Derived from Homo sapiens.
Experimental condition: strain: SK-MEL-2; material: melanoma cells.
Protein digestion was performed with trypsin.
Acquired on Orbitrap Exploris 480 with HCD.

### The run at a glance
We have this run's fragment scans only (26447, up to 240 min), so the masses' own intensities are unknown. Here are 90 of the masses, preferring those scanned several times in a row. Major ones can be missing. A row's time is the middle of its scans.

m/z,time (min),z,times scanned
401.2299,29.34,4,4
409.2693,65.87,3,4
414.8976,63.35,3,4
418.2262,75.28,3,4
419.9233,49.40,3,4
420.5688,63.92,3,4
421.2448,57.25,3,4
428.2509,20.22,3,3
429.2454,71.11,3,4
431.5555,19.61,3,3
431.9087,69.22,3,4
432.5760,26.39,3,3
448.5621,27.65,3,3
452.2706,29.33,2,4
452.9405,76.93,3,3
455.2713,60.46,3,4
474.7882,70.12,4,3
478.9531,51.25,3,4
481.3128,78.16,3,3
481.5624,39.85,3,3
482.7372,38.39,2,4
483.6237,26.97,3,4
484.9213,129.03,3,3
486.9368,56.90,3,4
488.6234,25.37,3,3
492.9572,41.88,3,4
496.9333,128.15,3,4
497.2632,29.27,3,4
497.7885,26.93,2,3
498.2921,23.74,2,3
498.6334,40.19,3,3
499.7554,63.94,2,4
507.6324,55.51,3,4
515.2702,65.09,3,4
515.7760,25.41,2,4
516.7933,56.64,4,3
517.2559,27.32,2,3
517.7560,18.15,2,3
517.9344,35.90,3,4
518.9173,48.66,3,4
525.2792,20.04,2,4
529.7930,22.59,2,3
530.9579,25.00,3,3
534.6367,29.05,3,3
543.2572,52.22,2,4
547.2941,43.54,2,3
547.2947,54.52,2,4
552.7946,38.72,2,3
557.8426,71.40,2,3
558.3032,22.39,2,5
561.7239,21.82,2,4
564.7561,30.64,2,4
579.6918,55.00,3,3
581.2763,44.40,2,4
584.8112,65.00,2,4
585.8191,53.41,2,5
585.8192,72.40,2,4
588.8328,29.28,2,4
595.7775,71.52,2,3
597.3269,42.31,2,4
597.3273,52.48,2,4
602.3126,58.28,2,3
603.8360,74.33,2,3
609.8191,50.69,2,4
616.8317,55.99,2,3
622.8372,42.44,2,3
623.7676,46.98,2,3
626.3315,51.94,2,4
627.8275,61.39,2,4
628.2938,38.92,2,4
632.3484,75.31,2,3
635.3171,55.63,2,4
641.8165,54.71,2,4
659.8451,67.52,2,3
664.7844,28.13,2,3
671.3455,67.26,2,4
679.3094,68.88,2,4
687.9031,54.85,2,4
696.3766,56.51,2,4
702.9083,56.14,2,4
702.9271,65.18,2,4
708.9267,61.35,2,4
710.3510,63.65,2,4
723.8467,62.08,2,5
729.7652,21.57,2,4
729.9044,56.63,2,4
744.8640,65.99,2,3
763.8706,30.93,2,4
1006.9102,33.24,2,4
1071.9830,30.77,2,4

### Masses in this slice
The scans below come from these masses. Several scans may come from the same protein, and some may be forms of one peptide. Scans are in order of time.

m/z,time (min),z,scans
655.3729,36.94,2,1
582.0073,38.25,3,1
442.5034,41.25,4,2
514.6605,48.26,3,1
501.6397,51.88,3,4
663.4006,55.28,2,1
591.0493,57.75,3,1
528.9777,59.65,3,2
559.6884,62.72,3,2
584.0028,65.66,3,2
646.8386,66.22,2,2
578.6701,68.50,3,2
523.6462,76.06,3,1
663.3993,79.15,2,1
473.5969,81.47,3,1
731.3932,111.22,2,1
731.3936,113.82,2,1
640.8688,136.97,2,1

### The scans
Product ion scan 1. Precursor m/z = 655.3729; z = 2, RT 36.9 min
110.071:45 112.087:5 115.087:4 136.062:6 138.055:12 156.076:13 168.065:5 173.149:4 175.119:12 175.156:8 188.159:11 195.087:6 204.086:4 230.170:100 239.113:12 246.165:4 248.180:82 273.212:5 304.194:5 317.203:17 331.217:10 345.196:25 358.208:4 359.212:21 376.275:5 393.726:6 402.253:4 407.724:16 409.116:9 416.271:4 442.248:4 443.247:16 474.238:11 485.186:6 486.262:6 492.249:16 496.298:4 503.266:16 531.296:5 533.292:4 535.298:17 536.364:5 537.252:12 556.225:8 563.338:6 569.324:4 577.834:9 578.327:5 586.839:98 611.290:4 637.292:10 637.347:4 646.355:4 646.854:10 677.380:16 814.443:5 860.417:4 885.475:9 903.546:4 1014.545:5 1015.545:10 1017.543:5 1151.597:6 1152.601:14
Fragment matches: none
Peptide: no confident match

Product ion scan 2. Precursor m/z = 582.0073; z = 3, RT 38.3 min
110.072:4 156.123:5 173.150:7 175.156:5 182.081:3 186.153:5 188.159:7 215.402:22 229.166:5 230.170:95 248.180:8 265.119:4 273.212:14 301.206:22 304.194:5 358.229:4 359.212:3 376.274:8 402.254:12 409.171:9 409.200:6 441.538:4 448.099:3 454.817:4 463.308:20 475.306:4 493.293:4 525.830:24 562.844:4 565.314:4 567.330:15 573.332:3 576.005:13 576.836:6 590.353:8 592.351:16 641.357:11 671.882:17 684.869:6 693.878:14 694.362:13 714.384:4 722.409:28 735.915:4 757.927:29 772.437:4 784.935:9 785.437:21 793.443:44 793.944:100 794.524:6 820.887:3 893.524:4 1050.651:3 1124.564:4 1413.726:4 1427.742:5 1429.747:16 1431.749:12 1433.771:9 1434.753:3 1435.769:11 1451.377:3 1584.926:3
Fragment matches:
whole tag 230.170
a1 273.212
b1 301.206
y1 376.274
b2 402.254
y2 463.308
y4^2+ 475.306
y5^2+ 525.830
b3 565.314
precursor-H2O^3+ 576.005
b6^2+ 576.836
y6^2+ 590.353
y3 592.351
b7^2+ 641.357
y7^2+ 671.882
b8^2+ 684.869
b4 694.362
y8^2+ 722.409
y5 1050.651
Peptide: (tmt)-ATYETK(tmt)ESK(tmt)
Probability: 0.99
From: Cofilin-1 (CFL1, P23528) (or a close relative)

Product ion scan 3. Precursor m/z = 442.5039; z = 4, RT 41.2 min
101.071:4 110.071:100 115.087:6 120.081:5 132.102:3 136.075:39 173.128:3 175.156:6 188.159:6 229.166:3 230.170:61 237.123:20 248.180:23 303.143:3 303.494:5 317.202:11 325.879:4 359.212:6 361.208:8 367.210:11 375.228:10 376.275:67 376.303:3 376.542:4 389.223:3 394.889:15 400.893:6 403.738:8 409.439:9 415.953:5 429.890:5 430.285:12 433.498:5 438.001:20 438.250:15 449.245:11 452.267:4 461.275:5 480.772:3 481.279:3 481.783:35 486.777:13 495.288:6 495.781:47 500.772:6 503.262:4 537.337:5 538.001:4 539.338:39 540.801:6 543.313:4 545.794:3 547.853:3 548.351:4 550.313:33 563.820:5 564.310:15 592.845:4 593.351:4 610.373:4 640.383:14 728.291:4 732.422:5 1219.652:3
Fragment matches:
immonium H 110.071
immonium Y 136.075
whole tag 230.170
b1 317.202
b4^2+ 375.228
y1 376.275
b8^3+ 376.542
y4^2+ 389.223
b5^2+ 403.738
b2 430.285
precursor-H2O^4+ 438.001
precursor-NH3^4+ 438.250
b6^2+ 452.267
b7-H2O^2+ 486.777
b7^2+ 495.781
y7-H2O^2+ 500.772
y2 539.338
b8^2+ 564.310
b3 593.351
y3 640.383
b4-NH3 732.422
Peptide: (tmt)-SIYRGPSHTYK(tmt)
Probability: 0.99
From: Fibronectin type III domain-containing protein 3B (FNDC3B, Q53EP0)

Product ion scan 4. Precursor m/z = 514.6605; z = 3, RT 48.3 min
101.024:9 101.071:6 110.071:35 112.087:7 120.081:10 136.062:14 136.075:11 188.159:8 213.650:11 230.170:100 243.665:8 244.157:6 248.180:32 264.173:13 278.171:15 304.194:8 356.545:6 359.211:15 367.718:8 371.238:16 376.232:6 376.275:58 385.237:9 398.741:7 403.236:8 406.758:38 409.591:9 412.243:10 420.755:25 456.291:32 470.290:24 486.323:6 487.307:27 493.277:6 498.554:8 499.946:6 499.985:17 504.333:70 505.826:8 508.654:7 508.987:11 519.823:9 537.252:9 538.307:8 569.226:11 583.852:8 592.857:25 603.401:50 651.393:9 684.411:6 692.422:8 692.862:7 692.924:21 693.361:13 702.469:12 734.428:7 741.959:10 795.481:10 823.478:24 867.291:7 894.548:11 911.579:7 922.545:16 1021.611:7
Fragment matches:
immonium Q 101.071
immonium R-NH3 112.087
b3^2+ 213.650
whole tag 230.170
y2-NH3^2+ 244.157
b4^2+ 278.171
b6-H2O^2+ 376.232
y1 376.275
b6^2+ 385.237
b7-NH3^2+ 412.243
b7^2+ 420.755
b8^2+ 470.290
y2-H2O 486.323
y2-NH3 487.307
y2 504.333
precursor-H2O^3+ 508.654
precursor-NH3^3+ 508.987
b9^2+ 519.823
b4-NH3 538.307
b10^2+ 583.852
y3 603.401
b5-NH3 651.393
y4 702.469
b7-NH3 823.478
b8-NH3 922.545
b9-NH3 1021.611
Peptide: RIRELTAVVQK(tmt)
Probability: 0.99
From: Small ribosomal subunit protein uS3 (RPS3, P23396)

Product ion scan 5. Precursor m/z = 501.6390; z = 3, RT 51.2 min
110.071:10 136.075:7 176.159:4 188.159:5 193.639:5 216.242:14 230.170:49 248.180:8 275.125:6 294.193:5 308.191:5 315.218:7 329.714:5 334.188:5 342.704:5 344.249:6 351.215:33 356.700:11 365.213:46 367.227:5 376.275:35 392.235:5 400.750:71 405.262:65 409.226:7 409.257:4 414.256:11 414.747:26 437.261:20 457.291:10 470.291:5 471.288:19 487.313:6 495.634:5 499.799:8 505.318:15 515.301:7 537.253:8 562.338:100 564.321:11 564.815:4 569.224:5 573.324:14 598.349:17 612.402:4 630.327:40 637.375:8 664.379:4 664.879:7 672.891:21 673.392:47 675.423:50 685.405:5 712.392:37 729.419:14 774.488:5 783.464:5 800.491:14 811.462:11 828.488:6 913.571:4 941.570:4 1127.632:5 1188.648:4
Fragment matches:
b1^2+ 193.639
whole tag 230.170
b3^2+ 308.191
b4-NH3^2+ 356.700
b4^2+ 365.213
y1 376.275
b5^2+ 414.747
b2-NH3 470.291
b6^2+ 471.288
b2 487.313
precursor-H2O^3+ 495.634
b7^2+ 499.799
y2 505.318
y3 562.338
b8^2+ 564.321
b3-NH3 598.349
y4 675.423
b4-NH3 712.392
b4 729.419
y5 774.488
a5 800.491
b5-NH3 811.462
b5 828.488
a6 913.571
b6 941.570
b8 1127.632
Peptide: (tmt)-RTQNVLGEK(tmt)
Probability: 0.99
From: Small ribosomal subunit protein uS3 (RPS3, P23396)

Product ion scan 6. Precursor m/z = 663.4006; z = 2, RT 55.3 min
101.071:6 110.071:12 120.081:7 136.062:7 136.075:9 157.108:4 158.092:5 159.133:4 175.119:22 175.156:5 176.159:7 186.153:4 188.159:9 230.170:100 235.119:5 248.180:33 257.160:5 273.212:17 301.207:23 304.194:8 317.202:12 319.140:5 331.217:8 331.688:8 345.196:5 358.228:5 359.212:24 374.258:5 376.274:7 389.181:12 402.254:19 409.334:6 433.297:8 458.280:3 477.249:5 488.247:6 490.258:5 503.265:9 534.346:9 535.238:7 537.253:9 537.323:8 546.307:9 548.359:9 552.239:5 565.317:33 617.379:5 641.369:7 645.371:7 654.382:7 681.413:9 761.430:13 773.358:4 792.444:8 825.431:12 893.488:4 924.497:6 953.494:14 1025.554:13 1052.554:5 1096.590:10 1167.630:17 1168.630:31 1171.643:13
Fragment matches:
immonium F 120.081
whole tag 230.170
a1 273.212
b1 301.207
a2 374.258
y1 376.274
b2 402.254
y2 433.297
y3 534.346
b4 546.307
a5 617.379
b5 645.371
precursor-H2O^2+ 654.382
y4 681.413
b6 792.444
b7 893.488
Peptide: (tmt)-ATGSVFTGK(tmt)
Probability: 0.90
From: Trans-3-hydroxy-L-proline dehydratase (L3HYPDH, Q96EM0)

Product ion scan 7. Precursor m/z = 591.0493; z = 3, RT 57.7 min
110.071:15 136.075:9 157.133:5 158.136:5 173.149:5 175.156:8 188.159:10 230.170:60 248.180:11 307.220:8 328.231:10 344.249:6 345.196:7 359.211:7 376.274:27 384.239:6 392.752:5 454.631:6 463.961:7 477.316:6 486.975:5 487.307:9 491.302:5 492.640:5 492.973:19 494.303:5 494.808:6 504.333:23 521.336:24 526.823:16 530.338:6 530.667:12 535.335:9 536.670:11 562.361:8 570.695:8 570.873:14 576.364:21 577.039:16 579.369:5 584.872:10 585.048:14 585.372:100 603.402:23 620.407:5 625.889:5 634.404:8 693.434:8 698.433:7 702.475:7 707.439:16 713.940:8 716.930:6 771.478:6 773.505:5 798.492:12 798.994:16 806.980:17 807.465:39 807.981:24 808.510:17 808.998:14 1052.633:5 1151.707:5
Against scan 4, the neutral mass is about 229.17 Da heavier. Recurring here: scan 4's y1, y2, y3 and y4. Moved by the same mass, divided by the ion's charge: scan 4's b3^2+ to 328.231, b4^2+ to 392.752, b7^2+ to 535.335, b8^2+ to 584.872, b9^2+ to 634.404.
Fragment matches:
whole tag 230.170
b3^2+ 328.231
y1 376.274
b4-NH3^2+ 384.239
b4^2+ 392.752
y2-NH3 487.307
b6-NH3^2+ 491.302
y2 504.333
b7-NH3^2+ 526.823
b7^2+ 535.335
b8^2+ 584.872
precursor-H2O^3+ 585.048
precursor-NH3^3+ 585.372
y3 603.402
b9-NH3^2+ 625.889
b9^2+ 634.404
y10^2+ 693.434
b10^2+ 698.433
y4 702.475
y5 773.505
b7-NH3 1052.633
b8-NH3 1151.707
Peptide: (tmt)-RIRELTAVVQK(tmt)
Probability: 0.99
From: Small ribosomal subunit protein uS3 (RPS3, P23396)

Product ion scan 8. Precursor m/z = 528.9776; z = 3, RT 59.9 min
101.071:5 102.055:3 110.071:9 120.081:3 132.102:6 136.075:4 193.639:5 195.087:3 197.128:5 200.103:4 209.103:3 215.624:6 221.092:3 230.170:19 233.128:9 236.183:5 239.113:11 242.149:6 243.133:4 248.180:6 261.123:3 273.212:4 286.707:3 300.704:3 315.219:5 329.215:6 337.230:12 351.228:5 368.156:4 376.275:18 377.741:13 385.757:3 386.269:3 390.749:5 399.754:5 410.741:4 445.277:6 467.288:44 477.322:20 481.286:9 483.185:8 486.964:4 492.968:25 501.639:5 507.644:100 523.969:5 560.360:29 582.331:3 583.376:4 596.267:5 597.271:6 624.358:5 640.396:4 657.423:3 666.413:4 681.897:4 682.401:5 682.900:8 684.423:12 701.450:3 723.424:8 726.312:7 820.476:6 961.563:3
Fragment matches:
immonium Y 136.075
b1^2+ 193.639
whole tag 230.170
b3^2+ 300.704
b4^2+ 351.228
y1 376.275
b1 386.269
b5-H2O^2+ 390.749
b5^2+ 399.754
y2 477.322
b6^2+ 481.286
precursor-CH4SO^3+ 507.644
y3-CH4SO 560.360
b3-NH3 583.376
y3 624.358
b4-NH3 684.423
b4 701.450
y4-CH4SO 723.424
y5-CH4SO 820.476
b6 961.563
Peptide: (tmt)-RITTPYM(ox)TK(tmt)
Probability: 0.99
From: DNA-directed RNA polymerases I, II, and III subunit RPABC2 (POLR2F, P61218)

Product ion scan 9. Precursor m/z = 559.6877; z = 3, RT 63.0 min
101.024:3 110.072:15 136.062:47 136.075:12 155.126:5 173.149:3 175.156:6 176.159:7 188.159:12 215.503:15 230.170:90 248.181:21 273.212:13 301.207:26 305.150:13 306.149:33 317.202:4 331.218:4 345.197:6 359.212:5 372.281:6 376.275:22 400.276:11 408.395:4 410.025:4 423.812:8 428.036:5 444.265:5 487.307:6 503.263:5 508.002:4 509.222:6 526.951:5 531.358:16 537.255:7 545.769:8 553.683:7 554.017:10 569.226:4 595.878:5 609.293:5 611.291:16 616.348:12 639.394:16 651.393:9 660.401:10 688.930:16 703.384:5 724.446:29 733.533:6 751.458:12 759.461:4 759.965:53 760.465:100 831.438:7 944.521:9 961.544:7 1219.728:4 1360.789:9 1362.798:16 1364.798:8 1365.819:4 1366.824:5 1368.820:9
Fragment matches:
whole tag 230.170
a1 273.212
b1 301.207
a2 372.281
y1 376.275
b2 400.276
y3^2+ 423.812
b3 487.307
y5^2+ 531.358
precursor-H2O^3+ 553.683
precursor-NH3^3+ 554.017
y6^2+ 595.878
b4 616.348
y7^2+ 639.394
b8^2+ 651.393
y8^2+ 688.930
b5 703.384
y2 733.533
b6 831.438
b7 944.521
Peptide: (tmt)-AVSESQLK(tmt)K(tmt)
Probability: 0.99
From: Tumor susceptibility gene 101 protein (TSG101, Q99816)

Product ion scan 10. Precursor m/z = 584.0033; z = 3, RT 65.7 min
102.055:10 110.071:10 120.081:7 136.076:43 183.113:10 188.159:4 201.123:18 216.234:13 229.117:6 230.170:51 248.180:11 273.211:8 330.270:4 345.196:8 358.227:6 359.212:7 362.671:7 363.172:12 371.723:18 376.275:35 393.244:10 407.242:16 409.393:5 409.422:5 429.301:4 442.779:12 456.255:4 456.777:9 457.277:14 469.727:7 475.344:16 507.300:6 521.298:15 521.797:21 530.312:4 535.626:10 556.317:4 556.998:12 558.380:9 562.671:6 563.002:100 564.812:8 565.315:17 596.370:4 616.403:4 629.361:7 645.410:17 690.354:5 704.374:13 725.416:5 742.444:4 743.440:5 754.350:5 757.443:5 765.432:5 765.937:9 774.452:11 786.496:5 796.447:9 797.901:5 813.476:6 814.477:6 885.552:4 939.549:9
Fragment matches:
immonium E 102.055
whole tag 230.170
b4^2+ 371.723
y1 376.275
b5^2+ 407.242
b6^2+ 456.777
y2 475.344
b7^2+ 521.298
y3-CH4SO 558.380
precursor-CH4SO^3+ 562.671
b8^2+ 564.812
b3-NH3 596.370
y4-CH4SO 645.410
b4-NH3 725.416
b4 742.444
y5-CH4SO 774.452
b5-NH3 796.447
b5 813.476
Peptide: (tmt)-RVQEAVESM(ox)VK(tmt)
Probability: 0.99
From: Protein FAM136A (FAM136A, Q96C01)

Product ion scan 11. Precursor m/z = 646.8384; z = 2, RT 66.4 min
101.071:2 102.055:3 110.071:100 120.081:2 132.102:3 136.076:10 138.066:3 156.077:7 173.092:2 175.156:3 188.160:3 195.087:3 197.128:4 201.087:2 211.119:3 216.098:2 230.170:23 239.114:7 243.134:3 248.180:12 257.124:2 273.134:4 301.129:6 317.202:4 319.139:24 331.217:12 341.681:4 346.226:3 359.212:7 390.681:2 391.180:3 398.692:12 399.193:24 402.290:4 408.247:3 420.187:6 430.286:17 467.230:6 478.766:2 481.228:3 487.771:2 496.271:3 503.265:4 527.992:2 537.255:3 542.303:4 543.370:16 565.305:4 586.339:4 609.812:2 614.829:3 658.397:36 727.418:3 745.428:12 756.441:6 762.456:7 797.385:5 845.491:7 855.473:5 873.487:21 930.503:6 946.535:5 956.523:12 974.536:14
Fragment matches:
immonium Q 101.071
immonium H 110.071
immonium Y 136.076
internal TH-CO 211.119
internal SQ 216.098
whole tag 230.170
internal TH 239.114
y2-H2O 301.129
y2 319.139
b1 331.217
a2 402.290
y3 420.187
b2 430.286
b3 543.370
b4 658.397
b5-H2O 727.418
b5 745.428
a6 845.491
b6-H2O 855.473
b6 873.487
a7 946.535
b7-H2O 956.523
b7 974.536
Peptide: (tmt)-TVIDSQTHY
Probability: 0.99
From: Transmembrane emp24 domain-containing protein 3 (TMED3, Q9Y3Q3)

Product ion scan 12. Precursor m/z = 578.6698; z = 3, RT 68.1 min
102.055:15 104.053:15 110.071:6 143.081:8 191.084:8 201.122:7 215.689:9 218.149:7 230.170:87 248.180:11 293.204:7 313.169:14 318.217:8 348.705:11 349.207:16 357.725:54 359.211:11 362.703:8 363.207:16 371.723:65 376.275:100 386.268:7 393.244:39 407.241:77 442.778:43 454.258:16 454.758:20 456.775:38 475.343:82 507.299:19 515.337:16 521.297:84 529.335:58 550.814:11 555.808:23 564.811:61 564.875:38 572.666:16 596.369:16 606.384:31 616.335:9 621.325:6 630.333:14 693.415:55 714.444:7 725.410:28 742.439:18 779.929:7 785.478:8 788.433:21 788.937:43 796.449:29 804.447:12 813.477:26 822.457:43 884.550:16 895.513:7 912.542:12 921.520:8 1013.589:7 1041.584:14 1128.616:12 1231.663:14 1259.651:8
Against scan 10, this peptide measures about 16.00 Da lighter. Recurring here: that scan's b4^2+, b5, b5^2+, b6^2+, b7^2+, b8^2+, y1 and y2.
Fragment matches:
immonium E 102.055
immonium M 104.053
whole tag 230.170
b4-NH3^2+ 363.207
b4^2+ 371.723
y1 376.275
b1 386.268
b5^2+ 407.241
b6^2+ 456.775
y2 475.343
b7^2+ 521.297
b8-H2O^2+ 555.808
b8^2+ 564.811
precursor-H2O^3+ 572.666
b3-NH3 596.369
y3 606.384
y9-H2O^2+ 616.335
b9-H2O^2+ 621.325
b9^2+ 630.333
y4 693.415
a4 714.444
b4-NH3 725.410
b4 742.439
a5 785.478
b5-NH3 796.449
y5-H2O 804.447
b5 813.477
y5 822.457
a6 884.550
b6-NH3 895.513
b6 912.542
y6 921.520
a7 1013.589
b7 1041.584
b8 1128.616
a9 1231.663
b9 1259.651
Peptide: (tmt)-RVQEAVESMVK(tmt)
Probability: 0.99
From: Protein FAM136A (FAM136A, Q96C01)

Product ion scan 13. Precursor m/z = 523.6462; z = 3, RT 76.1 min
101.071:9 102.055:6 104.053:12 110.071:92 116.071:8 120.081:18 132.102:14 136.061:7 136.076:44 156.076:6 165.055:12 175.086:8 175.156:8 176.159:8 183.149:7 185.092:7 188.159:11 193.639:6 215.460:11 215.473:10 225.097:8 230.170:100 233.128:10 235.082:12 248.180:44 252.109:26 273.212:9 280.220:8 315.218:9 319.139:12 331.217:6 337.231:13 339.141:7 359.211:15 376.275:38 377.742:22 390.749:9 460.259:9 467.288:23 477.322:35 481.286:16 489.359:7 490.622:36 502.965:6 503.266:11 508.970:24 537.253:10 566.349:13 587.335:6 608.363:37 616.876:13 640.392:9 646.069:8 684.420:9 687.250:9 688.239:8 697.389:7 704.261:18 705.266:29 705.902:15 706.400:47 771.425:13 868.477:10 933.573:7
Compared with scan 8, the neutral mass is about 15.99 Da lighter. The peaks in common include scan 8's b1^2+, b6^2+, y1 and y2. Moved by the same mass: scan 8's y3 to 608.363.
Fragment matches:
immonium M 104.053
immonium Y 136.076
b1^2+ 193.639
whole tag 230.170
y1 376.275
b5-H2O^2+ 390.749
y2 477.322
b6^2+ 481.286
y3 608.363
b4-NH3 684.420
y4 771.425
y5 868.477
Peptide: (tmt)-RITTPYMTK(tmt)
Probability: 0.99
From: DNA-directed RNA polymerases I, II, and III subunit RPABC2 (POLR2F, P61218)

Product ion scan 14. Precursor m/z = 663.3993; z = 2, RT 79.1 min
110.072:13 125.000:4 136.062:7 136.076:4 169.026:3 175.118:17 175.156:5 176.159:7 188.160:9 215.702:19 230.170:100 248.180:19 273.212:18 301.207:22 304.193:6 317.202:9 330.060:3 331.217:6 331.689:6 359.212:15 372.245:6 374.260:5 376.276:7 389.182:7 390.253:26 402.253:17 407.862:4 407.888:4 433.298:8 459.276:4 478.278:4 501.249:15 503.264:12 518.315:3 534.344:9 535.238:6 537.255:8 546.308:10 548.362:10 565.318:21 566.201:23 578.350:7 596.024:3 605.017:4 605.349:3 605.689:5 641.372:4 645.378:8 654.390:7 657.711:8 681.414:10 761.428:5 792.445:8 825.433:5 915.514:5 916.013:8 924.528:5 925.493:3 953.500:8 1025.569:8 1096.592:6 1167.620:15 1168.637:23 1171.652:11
The same precursor as scan 6, but 24 min later. Shared peaks include scan 6's b2, b4, b5, b6, y1, y2, y3 and y4.
Fragment matches:
whole tag 230.170
a1 273.212
b1 301.207
a2 374.260
y1 376.276
b2 402.253
y2 433.298
b3 459.276
a4 518.315
y3 534.344
b4 546.308
b5 645.378
precursor-H2O^2+ 654.390
y4 681.414
b6 792.445
y7 924.528
Peptide: (tmt)-ATGSVFTGK(tmt)
Probability: 0.90
From: Trans-3-hydroxy-L-proline dehydratase (L3HYPDH, Q96EM0)

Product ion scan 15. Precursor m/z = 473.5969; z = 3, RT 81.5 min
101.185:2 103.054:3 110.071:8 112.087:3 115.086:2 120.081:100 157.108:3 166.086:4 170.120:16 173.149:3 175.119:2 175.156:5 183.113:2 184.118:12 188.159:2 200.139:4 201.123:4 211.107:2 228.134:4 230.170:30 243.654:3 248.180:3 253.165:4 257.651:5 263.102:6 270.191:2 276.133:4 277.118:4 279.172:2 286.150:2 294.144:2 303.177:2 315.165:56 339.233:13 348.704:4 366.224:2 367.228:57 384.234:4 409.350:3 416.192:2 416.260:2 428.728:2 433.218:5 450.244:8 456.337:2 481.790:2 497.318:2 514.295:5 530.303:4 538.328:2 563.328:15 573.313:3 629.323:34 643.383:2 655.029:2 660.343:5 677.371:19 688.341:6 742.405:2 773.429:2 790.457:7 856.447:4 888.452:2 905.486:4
Fragment matches:
immonium H 110.071
immonium R-NH3 112.087
immonium F 120.081
y1 166.086
b1^2+ 184.118
internal LN-CO 200.139
internal LN 228.134
whole tag 230.170
b2^2+ 257.651
internal FD 263.102
internal LR 270.191
y2-H2O 276.133
y2-NH3 277.118
y2 294.144
b3^2+ 315.165
a1 339.233
b1 367.228
internal NLR 384.234
b5^2+ 428.728
y3-NH3 433.218
y3 450.244
internal LNLR 497.318
b2 514.295
y4 563.328
b3 629.323
y5-NH3 660.343
y5 677.371
b4 742.405
y6-NH3 773.429
y6 790.457
b5 856.447
y7-NH3 888.452
y7 905.486
Peptide: (tmt)-HFDLNLRQF
Probability: 0.99
From: WD repeat-containing protein 46 (WDR46, O15213)

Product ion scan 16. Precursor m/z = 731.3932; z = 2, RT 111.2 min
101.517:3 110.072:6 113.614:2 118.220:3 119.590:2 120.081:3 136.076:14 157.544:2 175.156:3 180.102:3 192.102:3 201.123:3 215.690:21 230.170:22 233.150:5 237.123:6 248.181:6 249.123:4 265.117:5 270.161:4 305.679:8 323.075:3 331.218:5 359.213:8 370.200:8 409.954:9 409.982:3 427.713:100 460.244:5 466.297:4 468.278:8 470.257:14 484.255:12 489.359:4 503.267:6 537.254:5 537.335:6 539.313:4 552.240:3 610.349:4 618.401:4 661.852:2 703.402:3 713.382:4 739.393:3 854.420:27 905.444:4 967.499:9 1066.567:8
Fragment matches:
immonium H 110.072
immonium Y 136.076
whole tag 230.170
y2 233.150
internal YT-CO 237.123
internal YT 265.117
b1 331.218
b5^2+ 370.200
b6^2+ 427.713
b2 468.278
b7^2+ 484.255
b3 539.313
b4 610.349
b5 739.393
b6 854.420
b7 967.499
b8 1066.567
Peptide: (tmt)-THAAEDIVYTL
Probability: 0.99
From: Fibronectin type III domain-containing protein 3B (FNDC3B, Q53EP0)

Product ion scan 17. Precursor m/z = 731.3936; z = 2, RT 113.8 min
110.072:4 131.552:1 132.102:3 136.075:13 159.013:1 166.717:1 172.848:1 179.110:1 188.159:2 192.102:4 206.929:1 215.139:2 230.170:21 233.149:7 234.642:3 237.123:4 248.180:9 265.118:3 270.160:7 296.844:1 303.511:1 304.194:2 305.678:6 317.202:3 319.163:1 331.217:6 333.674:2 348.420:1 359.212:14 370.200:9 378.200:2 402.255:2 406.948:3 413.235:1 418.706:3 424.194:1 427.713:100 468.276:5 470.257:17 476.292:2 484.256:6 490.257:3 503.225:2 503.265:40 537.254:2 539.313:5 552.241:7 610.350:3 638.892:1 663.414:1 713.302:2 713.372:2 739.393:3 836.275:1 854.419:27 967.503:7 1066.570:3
The same precursor as scan 16, but 3 min later. Shared peaks include scan 16's b5, b5^2+, b6, b6^2+, b7, b7^2+, b8 and y2.
Fragment matches:
immonium H 110.072
y1 132.102
immonium Y 136.075
y2-H2O 215.139
whole tag 230.170
y2 233.149
internal YT-CO 237.123
internal YT 265.118
b1 331.217
b5^2+ 370.200
y3-H2O 378.200
b6-H2O^2+ 418.706
b6^2+ 427.713
b2 468.276
b7^2+ 484.256
b3 539.313
b4 610.350
b5 739.393
b6 854.419
b7 967.503
b8 1066.570
Peptide: (tmt)-THAAEDIVYTL
Probability: 0.99
From: Fibronectin type III domain-containing protein 3B (FNDC3B, Q53EP0)

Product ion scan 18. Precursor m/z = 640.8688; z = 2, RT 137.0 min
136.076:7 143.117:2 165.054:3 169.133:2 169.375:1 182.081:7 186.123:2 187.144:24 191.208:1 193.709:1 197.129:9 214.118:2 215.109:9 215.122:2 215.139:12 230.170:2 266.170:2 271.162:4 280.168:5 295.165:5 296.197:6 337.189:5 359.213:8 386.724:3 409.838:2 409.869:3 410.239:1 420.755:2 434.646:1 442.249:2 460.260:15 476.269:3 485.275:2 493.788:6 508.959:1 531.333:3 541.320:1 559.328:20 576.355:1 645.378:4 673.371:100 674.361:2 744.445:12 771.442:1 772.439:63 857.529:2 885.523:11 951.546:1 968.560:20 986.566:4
Fragment matches:
immonium Y 136.076
y1 182.081
internal VN-CO 186.123
internal IT-CO 187.144
internal IT-H2O 197.129
internal VN 214.118
internal IT 215.139
whole tag 230.170
y2 295.165
b1 359.213
b2-H2O 442.249
b2 460.260
a3 531.333
b3-H2O 541.320
b3 559.328
a4 645.378
b4 673.371
a5 744.445
b5 772.439
a6 857.529
b6 885.523
b7-H2O 968.560
b7 986.566
Peptide: (tmt)-ETVNVITLY
Probability: 0.99
From: Tumor susceptibility gene 101 protein (TSG101, Q99816)

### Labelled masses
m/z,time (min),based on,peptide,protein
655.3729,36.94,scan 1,no label,-
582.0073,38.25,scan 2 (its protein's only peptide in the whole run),(tmt)-ATYETK(tmt)ESK(tmt),CFL1 (or a close relative) (rests on one peptide)
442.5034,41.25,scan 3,(tmt)-SIYRGPSHTYK(tmt),FNDC3B
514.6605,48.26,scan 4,RIRELTAVVQK(tmt),RPS3
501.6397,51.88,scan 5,(tmt)-RTQNVLGEK(tmt),RPS3
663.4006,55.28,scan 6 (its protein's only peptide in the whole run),(tmt)-ATGSVFTGK(tmt),L3HYPDH (rests on one peptide)
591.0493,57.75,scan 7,(tmt)-RIRELTAVVQK(tmt),RPS3
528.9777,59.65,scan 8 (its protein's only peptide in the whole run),(tmt)-RITTPYM(ox)TK(tmt),POLR2F (rests on one peptide)
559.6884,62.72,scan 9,(tmt)-AVSESQLK(tmt)K(tmt),TSG101
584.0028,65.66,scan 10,(tmt)-RVQEAVESM(ox)VK(tmt),FAM136A
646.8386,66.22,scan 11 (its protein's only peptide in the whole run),(tmt)-TVIDSQTHY,TMED3 (rests on one peptide)
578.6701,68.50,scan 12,(tmt)-RVQEAVESMVK(tmt),FAM136A
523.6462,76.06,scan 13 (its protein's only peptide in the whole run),(tmt)-RITTPYMTK(tmt),POLR2F (rests on one peptide)
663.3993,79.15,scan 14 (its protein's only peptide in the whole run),(tmt)-ATGSVFTGK(tmt),L3HYPDH (rests on one peptide)
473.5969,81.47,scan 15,(tmt)-HFDLNLRQF,WDR46
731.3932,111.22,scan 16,(tmt)-THAAEDIVYTL,FNDC3B
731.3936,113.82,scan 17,(tmt)-THAAEDIVYTL,FNDC3B
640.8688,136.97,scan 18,(tmt)-ETVNVITLY,TSG101

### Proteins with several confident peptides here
- Scans 3, 16 and 17: 2 peptides of Fibronectin type III domain-containing protein 3B (FNDC3B, Q53EP0). These scans cover residues 985-995 and 1006-1016 of its 1204 residues.
- Scans 4, 5 and 7: 2 peptides of Small ribosomal subunit protein uS3 (RPS3, P23396). These scans cover residues 54-62 and 65-75 of its 243 residues.
- Scans 9 and 18: 2 peptides of Tumor susceptibility gene 101 protein (TSG101, Q99816). These scans cover residues 2-10 and 24-32 of its 390 residues.